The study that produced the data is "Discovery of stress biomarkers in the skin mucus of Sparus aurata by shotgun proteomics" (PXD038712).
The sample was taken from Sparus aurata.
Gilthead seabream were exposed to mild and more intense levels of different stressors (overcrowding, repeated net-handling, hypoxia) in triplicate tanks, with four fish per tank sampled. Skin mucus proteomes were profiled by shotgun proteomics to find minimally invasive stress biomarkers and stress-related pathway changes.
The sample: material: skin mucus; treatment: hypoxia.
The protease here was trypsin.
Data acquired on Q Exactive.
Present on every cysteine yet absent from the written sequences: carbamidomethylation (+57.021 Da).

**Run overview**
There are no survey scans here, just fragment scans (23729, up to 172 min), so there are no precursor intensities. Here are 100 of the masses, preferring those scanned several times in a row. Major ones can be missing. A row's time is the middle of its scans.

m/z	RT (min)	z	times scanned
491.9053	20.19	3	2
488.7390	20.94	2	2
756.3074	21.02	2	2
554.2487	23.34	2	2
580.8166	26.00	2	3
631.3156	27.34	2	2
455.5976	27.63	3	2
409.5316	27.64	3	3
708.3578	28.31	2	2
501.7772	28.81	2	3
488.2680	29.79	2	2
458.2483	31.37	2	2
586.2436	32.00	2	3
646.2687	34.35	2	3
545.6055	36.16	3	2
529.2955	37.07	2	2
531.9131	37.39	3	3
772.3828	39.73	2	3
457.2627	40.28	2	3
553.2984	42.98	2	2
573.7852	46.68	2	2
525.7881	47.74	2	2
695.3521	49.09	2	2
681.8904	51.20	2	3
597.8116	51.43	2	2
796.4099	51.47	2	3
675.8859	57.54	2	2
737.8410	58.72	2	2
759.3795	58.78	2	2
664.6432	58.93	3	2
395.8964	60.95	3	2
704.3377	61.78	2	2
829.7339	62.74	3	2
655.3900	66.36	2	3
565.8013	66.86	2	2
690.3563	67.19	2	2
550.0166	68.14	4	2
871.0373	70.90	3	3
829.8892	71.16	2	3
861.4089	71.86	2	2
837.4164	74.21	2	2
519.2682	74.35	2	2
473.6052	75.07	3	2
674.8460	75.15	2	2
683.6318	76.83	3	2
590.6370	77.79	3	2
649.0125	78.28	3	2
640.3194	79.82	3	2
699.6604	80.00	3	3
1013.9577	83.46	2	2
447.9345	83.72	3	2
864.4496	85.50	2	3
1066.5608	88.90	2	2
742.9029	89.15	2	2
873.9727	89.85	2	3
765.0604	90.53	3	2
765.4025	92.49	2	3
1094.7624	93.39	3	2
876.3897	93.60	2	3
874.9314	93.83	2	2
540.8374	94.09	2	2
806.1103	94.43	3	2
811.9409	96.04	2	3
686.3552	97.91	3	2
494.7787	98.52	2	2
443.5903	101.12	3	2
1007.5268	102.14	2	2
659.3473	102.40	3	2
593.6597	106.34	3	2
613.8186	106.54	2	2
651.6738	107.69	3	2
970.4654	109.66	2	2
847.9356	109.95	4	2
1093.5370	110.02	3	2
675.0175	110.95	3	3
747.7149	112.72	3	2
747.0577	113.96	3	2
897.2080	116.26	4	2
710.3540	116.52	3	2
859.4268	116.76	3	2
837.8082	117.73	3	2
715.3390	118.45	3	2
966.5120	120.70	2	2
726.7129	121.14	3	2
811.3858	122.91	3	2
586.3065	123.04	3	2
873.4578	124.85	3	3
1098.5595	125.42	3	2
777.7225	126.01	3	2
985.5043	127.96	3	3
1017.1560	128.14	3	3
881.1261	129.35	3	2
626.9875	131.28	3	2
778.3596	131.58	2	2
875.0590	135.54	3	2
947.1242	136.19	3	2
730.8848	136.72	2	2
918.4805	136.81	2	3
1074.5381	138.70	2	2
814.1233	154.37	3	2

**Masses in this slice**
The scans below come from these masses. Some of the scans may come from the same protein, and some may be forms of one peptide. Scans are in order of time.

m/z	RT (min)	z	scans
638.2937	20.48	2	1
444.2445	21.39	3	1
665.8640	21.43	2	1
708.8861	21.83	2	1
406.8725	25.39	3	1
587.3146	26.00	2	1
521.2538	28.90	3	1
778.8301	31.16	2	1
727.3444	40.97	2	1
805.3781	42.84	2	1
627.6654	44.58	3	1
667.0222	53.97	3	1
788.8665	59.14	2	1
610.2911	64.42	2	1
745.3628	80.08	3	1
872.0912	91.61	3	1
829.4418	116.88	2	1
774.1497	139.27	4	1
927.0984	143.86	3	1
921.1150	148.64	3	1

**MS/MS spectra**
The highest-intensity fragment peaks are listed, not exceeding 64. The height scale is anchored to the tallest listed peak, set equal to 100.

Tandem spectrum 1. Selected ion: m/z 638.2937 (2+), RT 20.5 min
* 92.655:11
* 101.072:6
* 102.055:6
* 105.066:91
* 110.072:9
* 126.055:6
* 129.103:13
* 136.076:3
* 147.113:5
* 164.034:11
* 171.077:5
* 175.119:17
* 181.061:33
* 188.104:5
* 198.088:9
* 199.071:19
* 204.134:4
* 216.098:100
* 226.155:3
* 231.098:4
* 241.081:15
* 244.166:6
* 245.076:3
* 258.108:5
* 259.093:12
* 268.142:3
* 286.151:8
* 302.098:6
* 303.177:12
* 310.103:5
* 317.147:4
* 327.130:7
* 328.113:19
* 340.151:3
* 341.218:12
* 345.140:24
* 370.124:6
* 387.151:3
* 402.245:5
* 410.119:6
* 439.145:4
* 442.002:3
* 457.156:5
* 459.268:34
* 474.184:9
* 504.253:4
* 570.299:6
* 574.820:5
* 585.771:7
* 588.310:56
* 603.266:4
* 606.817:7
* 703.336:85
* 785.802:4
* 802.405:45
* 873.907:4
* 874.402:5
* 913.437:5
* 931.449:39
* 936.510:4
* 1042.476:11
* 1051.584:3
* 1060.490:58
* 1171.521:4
Top candidate: SQEEVDEGVQR
Match probability: 99%
Protein: Porphobilinogen deaminase (HMBS, A0A671UJS0)
Peak labels: 101.072 is imm(Q) | 102.055 is imm(E) | 175.119 is y1 | 188.104 is a2 | 198.088 is b2-18 | 199.071 is b2-17 | 216.098 is b2 | 231.098 is internal EE-28 | 241.081 is internal EE-18 | 245.076 is internal DE | 258.108 is internal QE | 259.093 is internal EE | 286.151 is y2-17 | 302.098 is internal DEG | 303.177 is y2 | 317.147 is a3 | 327.130 is b3-18 | 328.113 is b3-17 | 345.140 is b3 | 387.151 is internal QEE | 402.245 is y3 | 457.156 is b4-17 | 459.268 is y4 | 474.184 is b4 | 570.299 is y5-18 | 585.771 is y10-18^2+ | 588.310 is y5 | 703.336 is y6 | 802.405 is y7 | 913.437 is y8-18 | 931.449 is y8 | 1042.476 is y9-18 | 1060.490 is y9 | 1171.521 is y10-17

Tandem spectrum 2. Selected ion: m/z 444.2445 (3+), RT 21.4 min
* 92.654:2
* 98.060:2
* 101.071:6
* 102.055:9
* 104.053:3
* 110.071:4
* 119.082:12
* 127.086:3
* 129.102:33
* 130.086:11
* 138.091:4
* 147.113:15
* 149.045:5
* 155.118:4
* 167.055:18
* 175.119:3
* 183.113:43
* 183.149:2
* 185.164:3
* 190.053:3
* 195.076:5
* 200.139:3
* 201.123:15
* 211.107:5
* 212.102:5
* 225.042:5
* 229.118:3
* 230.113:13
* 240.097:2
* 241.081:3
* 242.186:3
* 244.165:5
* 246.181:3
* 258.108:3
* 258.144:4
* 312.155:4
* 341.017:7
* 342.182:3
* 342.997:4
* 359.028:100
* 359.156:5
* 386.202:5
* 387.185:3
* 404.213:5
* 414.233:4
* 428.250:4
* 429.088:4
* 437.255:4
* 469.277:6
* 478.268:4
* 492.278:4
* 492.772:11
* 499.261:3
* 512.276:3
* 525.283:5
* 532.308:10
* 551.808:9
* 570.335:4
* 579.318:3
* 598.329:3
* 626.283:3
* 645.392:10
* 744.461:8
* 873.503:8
Top candidate: EVTQEVIKQEK
Match probability: 99%
Protein: Envoplakin-like (LOC115575925, A0A671U1Y1)
Peak labels: 101.071 is imm(Q) | 102.055 is a1 | 129.102 is y1-18 | 130.086 is y1-17 | 147.113 is y1 | 201.123 is a2 | 211.107 is b2-18 | 229.118 is b2 | 258.144 is y2-18 | 312.155 is b3-18 | 359.156 is internal TQE | 386.202 is y3-18 | 387.185 is y3-17 | 404.213 is y3 | 428.250 is y7-18^2+ | 437.255 is y7^2+ | 492.278 is y8-18^2+ | 492.772 is y8-17^2+ | 532.308 is y4 | 551.808 is y9^2+ | 645.392 is y5 | 744.461 is y6 | 873.503 is y7

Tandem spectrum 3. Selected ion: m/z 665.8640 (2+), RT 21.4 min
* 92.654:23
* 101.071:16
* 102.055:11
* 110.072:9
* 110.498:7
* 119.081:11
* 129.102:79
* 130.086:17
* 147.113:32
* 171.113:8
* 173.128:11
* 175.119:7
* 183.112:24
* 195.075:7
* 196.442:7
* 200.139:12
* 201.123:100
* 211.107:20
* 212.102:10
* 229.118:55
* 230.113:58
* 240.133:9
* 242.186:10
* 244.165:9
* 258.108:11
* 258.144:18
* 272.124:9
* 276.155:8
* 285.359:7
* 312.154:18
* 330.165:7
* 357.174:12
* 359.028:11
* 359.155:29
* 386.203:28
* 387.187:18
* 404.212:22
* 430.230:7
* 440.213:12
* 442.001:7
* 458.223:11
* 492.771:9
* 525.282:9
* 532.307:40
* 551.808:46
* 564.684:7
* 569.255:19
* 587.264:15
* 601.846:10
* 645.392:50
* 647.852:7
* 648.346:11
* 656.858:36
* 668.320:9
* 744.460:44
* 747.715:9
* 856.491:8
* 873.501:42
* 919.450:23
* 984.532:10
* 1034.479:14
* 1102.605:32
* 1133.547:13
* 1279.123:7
Same neutral mass as scan 2, at another charge and at about the same time. Shared peaks include scan 2's b2, y1, y3, y4, y5, y6, y7 and y9^2+.
Top candidate: EVTQEVIKQEK
Match probability: 99%
Protein: Envoplakin-like (LOC115575925, A0A671U1Y1)
Peak labels: 101.071 is imm(Q) | 102.055 is a1 | 129.102 is y1-18 | 130.086 is y1-17 | 147.113 is y1 | 201.123 is a2 | 211.107 is b2-18 | 212.102 is internal TQ-18 | 229.118 is b2 | 230.113 is internal TQ | 242.186 is internal IK | 258.108 is internal QE | 258.144 is y2-18 | 276.155 is y2 | 312.154 is b3-18 | 330.165 is b3 | 357.174 is internal QEV | 359.155 is internal TQE | 386.203 is y3-18 | 387.187 is y3-17 | 404.212 is y3 | 430.230 is a4 | 440.213 is b4-18 | 458.223 is b4 | 492.771 is y8-17^2+ | 532.307 is y4 | 551.808 is y9^2+ | 569.255 is b5-18 | 587.264 is b5 | 645.392 is y5 | 656.858 is p-18^2+ | 668.320 is b6-18 | 744.460 is y6 | 873.501 is y7 | 984.532 is y8-17 | 1102.605 is y9

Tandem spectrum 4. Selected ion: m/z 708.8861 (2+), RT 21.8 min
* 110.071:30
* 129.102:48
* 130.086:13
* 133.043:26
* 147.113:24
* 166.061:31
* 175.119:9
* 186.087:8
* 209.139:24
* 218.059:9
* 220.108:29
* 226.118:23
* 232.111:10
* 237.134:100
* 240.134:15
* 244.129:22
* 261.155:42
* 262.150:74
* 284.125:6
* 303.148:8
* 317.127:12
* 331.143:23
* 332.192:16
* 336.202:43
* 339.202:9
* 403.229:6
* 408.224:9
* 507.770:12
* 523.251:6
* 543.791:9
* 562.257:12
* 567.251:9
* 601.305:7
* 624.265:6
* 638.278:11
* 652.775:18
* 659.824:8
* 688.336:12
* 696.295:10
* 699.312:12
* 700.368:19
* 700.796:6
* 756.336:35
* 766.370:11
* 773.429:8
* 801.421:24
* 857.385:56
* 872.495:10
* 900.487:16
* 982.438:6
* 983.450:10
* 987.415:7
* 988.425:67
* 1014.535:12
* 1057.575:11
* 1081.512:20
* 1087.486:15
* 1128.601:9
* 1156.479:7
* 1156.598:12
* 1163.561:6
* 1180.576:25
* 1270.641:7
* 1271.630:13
Top candidate: SRANTASLVNAANK
Match probability: 90%
Protein: Thyroxine-binding globulin (LOC115581111, A0A671VW10)
Peak labels: 129.102 is y1-18 | 130.086 is y1-17 | 147.113 is y1 | 244.129 is y2-17 | 261.155 is y2 | 332.192 is y3 | 403.229 is y4 | 507.770 is b10^2+ | 601.305 is b6 | 688.336 is b7 | 700.368 is p-17^2+ | 773.429 is a8 | 801.421 is b8 | 872.495 is a9 | 900.487 is b9 | 1014.535 is b10 | 1156.598 is b12 | 1270.641 is b13

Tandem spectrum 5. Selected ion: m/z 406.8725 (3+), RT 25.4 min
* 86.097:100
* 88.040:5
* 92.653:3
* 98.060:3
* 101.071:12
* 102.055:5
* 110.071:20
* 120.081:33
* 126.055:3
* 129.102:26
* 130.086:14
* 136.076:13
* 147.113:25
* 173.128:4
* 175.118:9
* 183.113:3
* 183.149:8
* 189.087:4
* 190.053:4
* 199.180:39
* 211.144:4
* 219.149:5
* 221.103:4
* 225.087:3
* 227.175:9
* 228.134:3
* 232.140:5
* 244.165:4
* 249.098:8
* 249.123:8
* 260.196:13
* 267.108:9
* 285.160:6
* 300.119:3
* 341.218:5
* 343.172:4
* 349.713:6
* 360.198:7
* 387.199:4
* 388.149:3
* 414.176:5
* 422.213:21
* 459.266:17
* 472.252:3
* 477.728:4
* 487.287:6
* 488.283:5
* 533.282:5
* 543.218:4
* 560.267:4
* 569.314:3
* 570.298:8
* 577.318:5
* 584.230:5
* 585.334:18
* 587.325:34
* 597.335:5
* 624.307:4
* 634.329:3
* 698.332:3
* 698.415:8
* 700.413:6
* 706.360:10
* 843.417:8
Top candidate: unknown

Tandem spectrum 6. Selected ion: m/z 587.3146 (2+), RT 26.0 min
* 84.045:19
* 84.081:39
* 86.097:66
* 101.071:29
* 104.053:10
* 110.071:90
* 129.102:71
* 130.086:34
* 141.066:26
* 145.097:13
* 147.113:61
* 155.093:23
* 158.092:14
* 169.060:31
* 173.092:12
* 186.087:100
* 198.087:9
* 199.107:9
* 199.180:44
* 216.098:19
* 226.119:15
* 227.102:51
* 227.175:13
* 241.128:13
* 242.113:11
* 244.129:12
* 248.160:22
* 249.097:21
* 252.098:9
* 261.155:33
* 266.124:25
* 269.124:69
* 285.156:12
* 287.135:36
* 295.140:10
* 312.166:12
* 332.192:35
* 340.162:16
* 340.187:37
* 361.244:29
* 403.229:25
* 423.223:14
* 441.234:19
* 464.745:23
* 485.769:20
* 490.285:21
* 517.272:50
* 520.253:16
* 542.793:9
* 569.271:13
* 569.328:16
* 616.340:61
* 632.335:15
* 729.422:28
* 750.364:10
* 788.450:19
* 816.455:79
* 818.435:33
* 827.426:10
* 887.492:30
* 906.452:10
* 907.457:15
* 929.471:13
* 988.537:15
Against scan 4, this peptide measures about 243.14 Da lighter. Shared peaks include that scan's y1, y2, y3 and y4.
Top candidate: ANTASLVNAANK
Match probability: 99%
Protein: Thyroxine-binding globulin (LOC115581111, A0A671VW10)
Peak labels: 84.081 is imm(K-17) | 86.097 is imm(L/I) | 129.102 is y1-18 | 130.086 is y1-17 | 145.097 is internal TA-28 | 147.113 is y1 | 158.092 is a2 | 169.060 is b2-17 | 173.092 is internal TA | 186.087 is b2 | 198.087 is internal NT-18 | 216.098 is internal NT | 244.129 is y2-17 | 261.155 is y2 | 269.124 is b3-18 | 285.156 is internal VNA | 287.135 is b3 | 332.192 is y3 | 340.162 is b4-18 | 403.229 is y4 | 485.769 is y10-18^2+ | 517.272 is y5 | 542.793 is y11-18^2+ | 616.340 is y6 | 729.422 is y7 | 816.455 is y8 | 887.492 is y9 | 988.537 is y10

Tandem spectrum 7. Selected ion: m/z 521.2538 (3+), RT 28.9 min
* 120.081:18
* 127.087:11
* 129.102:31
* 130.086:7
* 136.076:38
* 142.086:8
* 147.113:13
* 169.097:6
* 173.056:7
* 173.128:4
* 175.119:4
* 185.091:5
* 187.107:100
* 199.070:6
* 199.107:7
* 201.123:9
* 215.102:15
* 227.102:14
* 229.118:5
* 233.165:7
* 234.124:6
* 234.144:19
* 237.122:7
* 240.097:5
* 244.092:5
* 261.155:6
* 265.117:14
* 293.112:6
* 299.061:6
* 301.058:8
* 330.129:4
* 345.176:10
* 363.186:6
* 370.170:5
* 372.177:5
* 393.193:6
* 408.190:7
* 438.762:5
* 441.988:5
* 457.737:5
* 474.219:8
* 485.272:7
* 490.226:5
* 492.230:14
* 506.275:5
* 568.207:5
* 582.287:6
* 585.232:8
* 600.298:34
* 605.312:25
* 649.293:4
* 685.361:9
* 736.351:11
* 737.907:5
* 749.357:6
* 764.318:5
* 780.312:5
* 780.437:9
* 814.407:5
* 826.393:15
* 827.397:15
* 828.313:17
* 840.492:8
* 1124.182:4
Top candidate: KVEQDPEMLEESK
Match probability: 99%
Protein: Envoplakin-like (LOC115575925, A0A671U1Y1)
Peak labels: 129.102 is y1-18 | 130.086 is y1-17 | 147.113 is y1 | 234.144 is y2 | 345.176 is y3-18 | 363.186 is y3 | 372.177 is internal LEE | 474.219 is y4-18 | 485.272 is b4 | 492.230 is y4 | 582.287 is b5-18 | 600.298 is b5 | 605.312 is y5 | 736.351 is y6 | 826.393 is b7 | 827.397 is b7 iso1

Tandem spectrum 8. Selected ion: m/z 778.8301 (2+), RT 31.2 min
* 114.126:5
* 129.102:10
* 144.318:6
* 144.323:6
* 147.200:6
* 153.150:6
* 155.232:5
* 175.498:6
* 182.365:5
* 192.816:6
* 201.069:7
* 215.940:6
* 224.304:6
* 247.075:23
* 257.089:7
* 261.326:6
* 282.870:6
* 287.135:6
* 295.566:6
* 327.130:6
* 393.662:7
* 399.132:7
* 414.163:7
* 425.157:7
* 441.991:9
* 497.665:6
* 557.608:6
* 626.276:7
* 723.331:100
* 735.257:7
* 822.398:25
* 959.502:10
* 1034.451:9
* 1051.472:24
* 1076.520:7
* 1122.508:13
Top candidate: MDSTANDVPNDSYK
Match probability: 90%
Protein: Protein disulfide-isomerase A4 (PDIA4, A0A671WKI0)
Peak labels: 129.102 is y1-18 | 247.075 is b2 | 287.135 is internal TAN | 327.130 is internal PND | 414.163 is internal PNDS | 626.276 is y5 | 723.331 is y6 | 735.257 is b7 | 822.398 is y7 | 1034.451 is y9-17 | 1051.472 is y9 | 1122.508 is y10

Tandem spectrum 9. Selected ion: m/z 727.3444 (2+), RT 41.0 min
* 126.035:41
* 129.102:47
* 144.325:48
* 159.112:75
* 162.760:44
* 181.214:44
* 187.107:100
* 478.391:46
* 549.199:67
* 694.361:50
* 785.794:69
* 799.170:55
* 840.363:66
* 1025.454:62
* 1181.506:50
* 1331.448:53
Top candidate: SVLENANSYEEAK
Match probability: 90%
Protein: Acid ceramidase (ASAH1, A0A671Y9I3)
Peak labels: 129.102 is y1-18 | 159.112 is a2 | 187.107 is b2 | 840.363 is y7 | 1025.454 is y9

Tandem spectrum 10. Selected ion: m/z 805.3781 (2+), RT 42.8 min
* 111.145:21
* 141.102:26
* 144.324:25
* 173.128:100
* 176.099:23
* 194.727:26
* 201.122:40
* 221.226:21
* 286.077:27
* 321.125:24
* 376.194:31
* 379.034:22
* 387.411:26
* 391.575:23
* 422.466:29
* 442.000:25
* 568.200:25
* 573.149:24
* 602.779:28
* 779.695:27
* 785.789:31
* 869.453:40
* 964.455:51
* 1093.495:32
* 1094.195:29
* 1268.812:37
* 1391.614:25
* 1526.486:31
Top candidate: TVTSQEENTLMSNR
Match probability: 90%
Protein: Envoplakin-like (LOC115575925, A0A671U1Y1)
Peak labels: 173.128 is a2 | 201.122 is b2 | 376.194 is y3 | 964.455 is y8 | 1093.495 is y9 | 1391.614 is y12-18

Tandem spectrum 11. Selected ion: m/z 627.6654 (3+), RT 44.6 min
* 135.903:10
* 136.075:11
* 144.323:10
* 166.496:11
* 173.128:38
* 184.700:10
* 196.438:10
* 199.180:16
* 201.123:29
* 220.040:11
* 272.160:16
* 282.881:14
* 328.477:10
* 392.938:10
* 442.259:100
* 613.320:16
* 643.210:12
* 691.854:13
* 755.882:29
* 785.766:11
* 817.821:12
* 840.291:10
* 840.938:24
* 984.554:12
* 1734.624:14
Top candidate: TVAVQSAPEDPRAAELAR
Match probability: 90%
Protein: Envoplakin-like (LOC115575925, A0A671U1Y1)
Peak labels: 173.128 is a2 | 201.123 is b2 | 272.160 is b3 | 442.259 is y8^2+ | 691.854 is y13^2+ | 755.882 is y14^2+ | 840.938 is y16^2+

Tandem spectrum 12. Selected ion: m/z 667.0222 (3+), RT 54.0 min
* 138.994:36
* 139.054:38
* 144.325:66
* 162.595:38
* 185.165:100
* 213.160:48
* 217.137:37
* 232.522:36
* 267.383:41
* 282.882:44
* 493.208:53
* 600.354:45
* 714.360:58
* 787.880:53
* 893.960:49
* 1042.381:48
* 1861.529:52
Top candidate: IVVLTQGKDETTMALHDK
Match probability: 60%
Protein: adenosine kinase (ADK, A0A671YU26), if the peptide is right
Peak labels: 185.165 is a2 | 213.160 is b2 | 714.360 is y6 | 787.880 is y14^2+ | 893.960 is y16^2+

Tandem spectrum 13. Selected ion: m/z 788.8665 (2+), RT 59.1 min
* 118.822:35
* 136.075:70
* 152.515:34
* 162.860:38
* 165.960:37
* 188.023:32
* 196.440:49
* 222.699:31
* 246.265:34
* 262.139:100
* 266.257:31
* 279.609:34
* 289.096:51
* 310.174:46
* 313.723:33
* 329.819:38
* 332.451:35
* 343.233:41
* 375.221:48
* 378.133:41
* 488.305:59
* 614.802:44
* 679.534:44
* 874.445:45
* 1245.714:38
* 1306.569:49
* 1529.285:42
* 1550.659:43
Top candidate: QSCQAQAAEDILDK
Match probability: 90%
Protein: GTPase-activating protein and VPS9 domain-containing protein 1 (GAPVD1, A0A671UMW0)
Peak labels: 262.139 is y2 | 375.221 is y3 | 488.305 is y4 | 874.445 is y8

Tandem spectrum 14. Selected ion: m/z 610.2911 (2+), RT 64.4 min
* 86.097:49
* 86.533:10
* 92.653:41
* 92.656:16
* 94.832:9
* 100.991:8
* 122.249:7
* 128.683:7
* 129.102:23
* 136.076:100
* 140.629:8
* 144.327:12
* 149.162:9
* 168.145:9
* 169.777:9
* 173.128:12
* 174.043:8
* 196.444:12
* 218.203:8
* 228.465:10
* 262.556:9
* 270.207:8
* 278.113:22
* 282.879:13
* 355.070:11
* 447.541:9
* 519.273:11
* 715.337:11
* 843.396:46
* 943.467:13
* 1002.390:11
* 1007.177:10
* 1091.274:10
Top candidate: GGYVGATYFER
Match probability: 90%
Protein: NEDD8-conjugating enzyme UBC12 (ube2m, A0A671W3I1)
Peak labels: 136.076 is imm(Y) | 278.113 is b3 | 715.337 is y5 | 843.396 is y7

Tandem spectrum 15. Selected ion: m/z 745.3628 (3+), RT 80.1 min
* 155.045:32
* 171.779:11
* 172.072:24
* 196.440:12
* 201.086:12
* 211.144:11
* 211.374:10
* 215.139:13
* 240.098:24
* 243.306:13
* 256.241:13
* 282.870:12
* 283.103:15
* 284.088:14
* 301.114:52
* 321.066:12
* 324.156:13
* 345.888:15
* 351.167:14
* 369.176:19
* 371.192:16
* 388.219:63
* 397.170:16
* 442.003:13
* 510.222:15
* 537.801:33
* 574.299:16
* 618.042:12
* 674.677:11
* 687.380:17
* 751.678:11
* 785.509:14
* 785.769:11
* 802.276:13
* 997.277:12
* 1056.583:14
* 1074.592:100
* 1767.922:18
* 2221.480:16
Top candidate: GNELEQIDCTPPEHILPGSK
Match probability: 60%
Protein: Clustered mitochondria protein homolog (CLUH, A0A671XM97), if the peptide is right
Peak labels: 155.045 is b2-17 | 172.072 is b2 | 211.144 is internal LP | 283.103 is b3-18 | 284.088 is b3-17 | 301.114 is b3 | 324.156 is internal PPE | 371.192 is y4-17 | 388.219 is y4 | 397.170 is b4-17 | 537.801 is y10^2+ | 574.299 is internal PPEHI | 687.380 is internal PPEHIL | 1056.583 is y10-18 | 1074.592 is y10

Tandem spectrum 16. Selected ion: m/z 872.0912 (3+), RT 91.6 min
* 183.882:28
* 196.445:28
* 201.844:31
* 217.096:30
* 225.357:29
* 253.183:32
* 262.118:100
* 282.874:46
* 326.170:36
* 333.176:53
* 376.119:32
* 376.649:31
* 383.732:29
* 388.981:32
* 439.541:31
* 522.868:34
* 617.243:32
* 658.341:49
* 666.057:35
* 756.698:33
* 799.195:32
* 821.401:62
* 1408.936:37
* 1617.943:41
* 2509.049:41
Top candidate: none found

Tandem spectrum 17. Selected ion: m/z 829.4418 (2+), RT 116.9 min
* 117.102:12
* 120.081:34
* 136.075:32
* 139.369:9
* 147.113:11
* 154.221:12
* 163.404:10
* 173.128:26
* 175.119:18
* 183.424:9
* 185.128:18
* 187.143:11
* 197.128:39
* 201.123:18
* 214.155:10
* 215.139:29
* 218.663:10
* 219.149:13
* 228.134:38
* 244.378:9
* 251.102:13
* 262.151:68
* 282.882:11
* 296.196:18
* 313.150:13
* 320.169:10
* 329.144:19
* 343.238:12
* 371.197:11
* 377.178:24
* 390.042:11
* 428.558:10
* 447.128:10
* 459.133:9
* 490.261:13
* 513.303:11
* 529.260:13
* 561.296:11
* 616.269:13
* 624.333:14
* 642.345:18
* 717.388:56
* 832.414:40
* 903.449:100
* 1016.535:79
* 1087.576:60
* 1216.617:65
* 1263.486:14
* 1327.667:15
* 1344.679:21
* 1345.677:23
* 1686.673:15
Top candidate: ITVQEALADNLIDSR
Match probability: 99%
Protein: Envoplakin-like (LOC115575925, A0A671U1Y1)
Peak labels: 173.128 is internal TV-28 | 175.119 is y1 | 185.128 is internal AL | 187.143 is a2 | 197.128 is b2-18 | 201.123 is internal TV | 215.139 is b2 | 228.134 is internal VQ | 262.151 is y2 | 296.196 is b3-18 | 329.144 is internal QEA | 377.178 is y3 | 490.261 is y4 | 624.333 is b6-18 | 642.345 is b6 | 717.388 is y6 | 832.414 is y7 | 903.449 is y8 | 1016.535 is y9 | 1087.576 is y10 | 1216.617 is y11 | 1344.679 is y12 | 1345.677 is y12 iso1

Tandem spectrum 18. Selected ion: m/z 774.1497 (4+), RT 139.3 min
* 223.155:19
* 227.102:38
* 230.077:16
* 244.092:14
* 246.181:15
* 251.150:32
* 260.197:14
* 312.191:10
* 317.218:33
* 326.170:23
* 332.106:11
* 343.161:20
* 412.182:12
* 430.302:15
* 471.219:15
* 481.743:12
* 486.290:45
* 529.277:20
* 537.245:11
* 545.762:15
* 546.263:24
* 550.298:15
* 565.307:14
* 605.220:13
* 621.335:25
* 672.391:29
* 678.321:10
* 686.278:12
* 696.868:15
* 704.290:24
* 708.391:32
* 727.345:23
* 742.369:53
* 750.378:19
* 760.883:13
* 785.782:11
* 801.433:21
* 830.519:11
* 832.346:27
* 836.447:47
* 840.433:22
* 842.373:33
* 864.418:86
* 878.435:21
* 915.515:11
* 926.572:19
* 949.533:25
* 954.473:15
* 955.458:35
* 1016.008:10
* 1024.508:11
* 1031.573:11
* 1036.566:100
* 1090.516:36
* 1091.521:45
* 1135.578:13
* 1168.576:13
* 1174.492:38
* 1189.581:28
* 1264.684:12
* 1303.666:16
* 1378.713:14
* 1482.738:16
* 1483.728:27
Top candidate: HLLNSPTDPFNRQPLTESMLESVPELK at M+1
Match probability: 90%
Protein: Ubiquitin conjugation factor E4 B (UBE4B, A0A671V0X1)
Peak labels: 223.155 is a2 | 251.150 is b2 | 260.197 is y2 | 486.290 is y4 | 565.307 is b5 | 672.391 is y6 | 760.883 is b13^2+ | 801.433 is y7 | 878.435 is b8 | 1024.508 is b18^2+

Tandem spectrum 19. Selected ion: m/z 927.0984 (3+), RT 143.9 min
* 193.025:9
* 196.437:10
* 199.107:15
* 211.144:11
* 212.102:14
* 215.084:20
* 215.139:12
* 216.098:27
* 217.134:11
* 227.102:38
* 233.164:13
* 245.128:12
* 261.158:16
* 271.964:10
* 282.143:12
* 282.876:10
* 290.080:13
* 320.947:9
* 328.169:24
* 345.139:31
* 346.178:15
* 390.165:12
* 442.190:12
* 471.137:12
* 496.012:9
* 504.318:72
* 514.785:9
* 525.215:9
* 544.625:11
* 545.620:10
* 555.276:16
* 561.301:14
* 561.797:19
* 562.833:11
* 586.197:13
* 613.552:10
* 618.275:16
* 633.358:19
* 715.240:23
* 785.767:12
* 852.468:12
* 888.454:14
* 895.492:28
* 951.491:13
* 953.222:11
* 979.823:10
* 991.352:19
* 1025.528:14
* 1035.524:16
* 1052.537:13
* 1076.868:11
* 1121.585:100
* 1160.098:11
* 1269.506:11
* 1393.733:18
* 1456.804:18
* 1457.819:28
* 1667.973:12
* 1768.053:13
Top candidate: SQEPLPEDDEEFELPEYVEPFLK
Match probability: 90%
Protein: Pre-mRNA-processing-splicing factor 8 (PRPF8, A0A671XKY5)
Peak labels: 216.098 is b2 | 345.139 is b3 | 390.165 is internal PEY | 442.190 is b4 | 504.318 is y4 | 555.276 is b5 | 561.301 is y9^2+ | 586.197 is internal PEDDE | 618.275 is internal PEYVE | 633.358 is y5 | 715.240 is internal PEDDEE | 895.492 is y7 | 1121.585 is y9 | 1269.506 is b11

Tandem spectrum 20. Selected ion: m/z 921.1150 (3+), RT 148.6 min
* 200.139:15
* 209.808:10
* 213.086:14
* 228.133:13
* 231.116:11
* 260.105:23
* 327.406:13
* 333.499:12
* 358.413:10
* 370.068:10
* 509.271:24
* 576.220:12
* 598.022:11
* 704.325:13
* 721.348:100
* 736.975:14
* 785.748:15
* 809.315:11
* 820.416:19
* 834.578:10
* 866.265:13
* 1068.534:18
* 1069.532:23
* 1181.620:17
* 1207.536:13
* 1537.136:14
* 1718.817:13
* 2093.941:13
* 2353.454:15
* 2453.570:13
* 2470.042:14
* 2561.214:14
Top candidate: NLGNSCYLNSVMQVLFTVPDFQSK
Match probability: 90%
Protein: Ubiquitin carboxyl-terminal hydrolase (USP5, A0A671YFJ7)
Peak labels: 200.139 is a2 | 213.086 is internal PD | 228.133 is b2 | 231.116 is internal VM | 260.105 is internal MQ | 509.271 is y4 | 704.325 is y6-17 | 721.348 is y6 | 809.315 is b7 | 820.416 is y7 | 1068.534 is y9 | 1069.532 is y9 iso1 | 1181.620 is y10

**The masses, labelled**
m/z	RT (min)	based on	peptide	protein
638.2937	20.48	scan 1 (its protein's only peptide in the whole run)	SQEEVDEGVQR	HMBS (rests on one peptide)
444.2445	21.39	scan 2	EVTQEVIKQEK	Envoplakin-like (A0A671U1Y1)
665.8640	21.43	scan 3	EVTQEVIKQEK	Envoplakin-like (A0A671U1Y1)
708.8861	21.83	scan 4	SRANTASLVNAANK	Thyroxine-binding globulin (A0A671VW10)
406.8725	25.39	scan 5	no label	-
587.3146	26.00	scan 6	ANTASLVNAANK	Thyroxine-binding globulin (A0A671VW10)
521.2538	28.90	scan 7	KVEQDPEMLEESK	Envoplakin-like (A0A671U1Y1)
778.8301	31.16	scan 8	MDSTANDVPNDSYK	PDIA4
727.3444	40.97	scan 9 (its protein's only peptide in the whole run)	SVLENANSYEEAK	ASAH1 (rests on one peptide)
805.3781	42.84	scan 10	TVTSQEENTLMSNR	Envoplakin-like (A0A671U1Y1)
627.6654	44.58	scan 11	TVAVQSAPEDPRAAELAR	Envoplakin-like (A0A671U1Y1)
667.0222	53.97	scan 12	IVVLTQGKDETTMALHDK (uncertain)	ADK, if the peptide is right
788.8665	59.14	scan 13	QSCQAQAAEDILDK	GAPVD1
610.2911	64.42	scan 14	GGYVGATYFER	ube2m
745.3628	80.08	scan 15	GNELEQIDCTPPEHILPGSK (uncertain)	CLUH, if the peptide is right
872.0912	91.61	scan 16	no label	-
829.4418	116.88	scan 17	ITVQEALADNLIDSR	Envoplakin-like (A0A671U1Y1)
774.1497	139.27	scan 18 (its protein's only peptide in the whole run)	HLLNSPTDPFNRQPLTESMLESVPELK at M+1	UBE4B (rests on one peptide)
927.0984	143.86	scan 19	SQEPLPEDDEEFELPEYVEPFLK	PRPF8
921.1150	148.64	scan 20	NLGNSCYLNSVMQVLFTVPDFQSK	USP5

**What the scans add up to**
- Scans 2, 3, 7, 10, 11 and 17: 5 peptides of Envoplakin-like (LOC115575925, A0A671U1Y1). These scans cover residues 488-505, 1124-1136, 1235-1245, 1555-1568 and 1974-1988 of its 2057 residues.
- Scans 4 and 6: 2 peptides of Thyroxine-binding globulin (LOC115581111, A0A671VW10). These scans cover residues 37-50 of its 414 residues.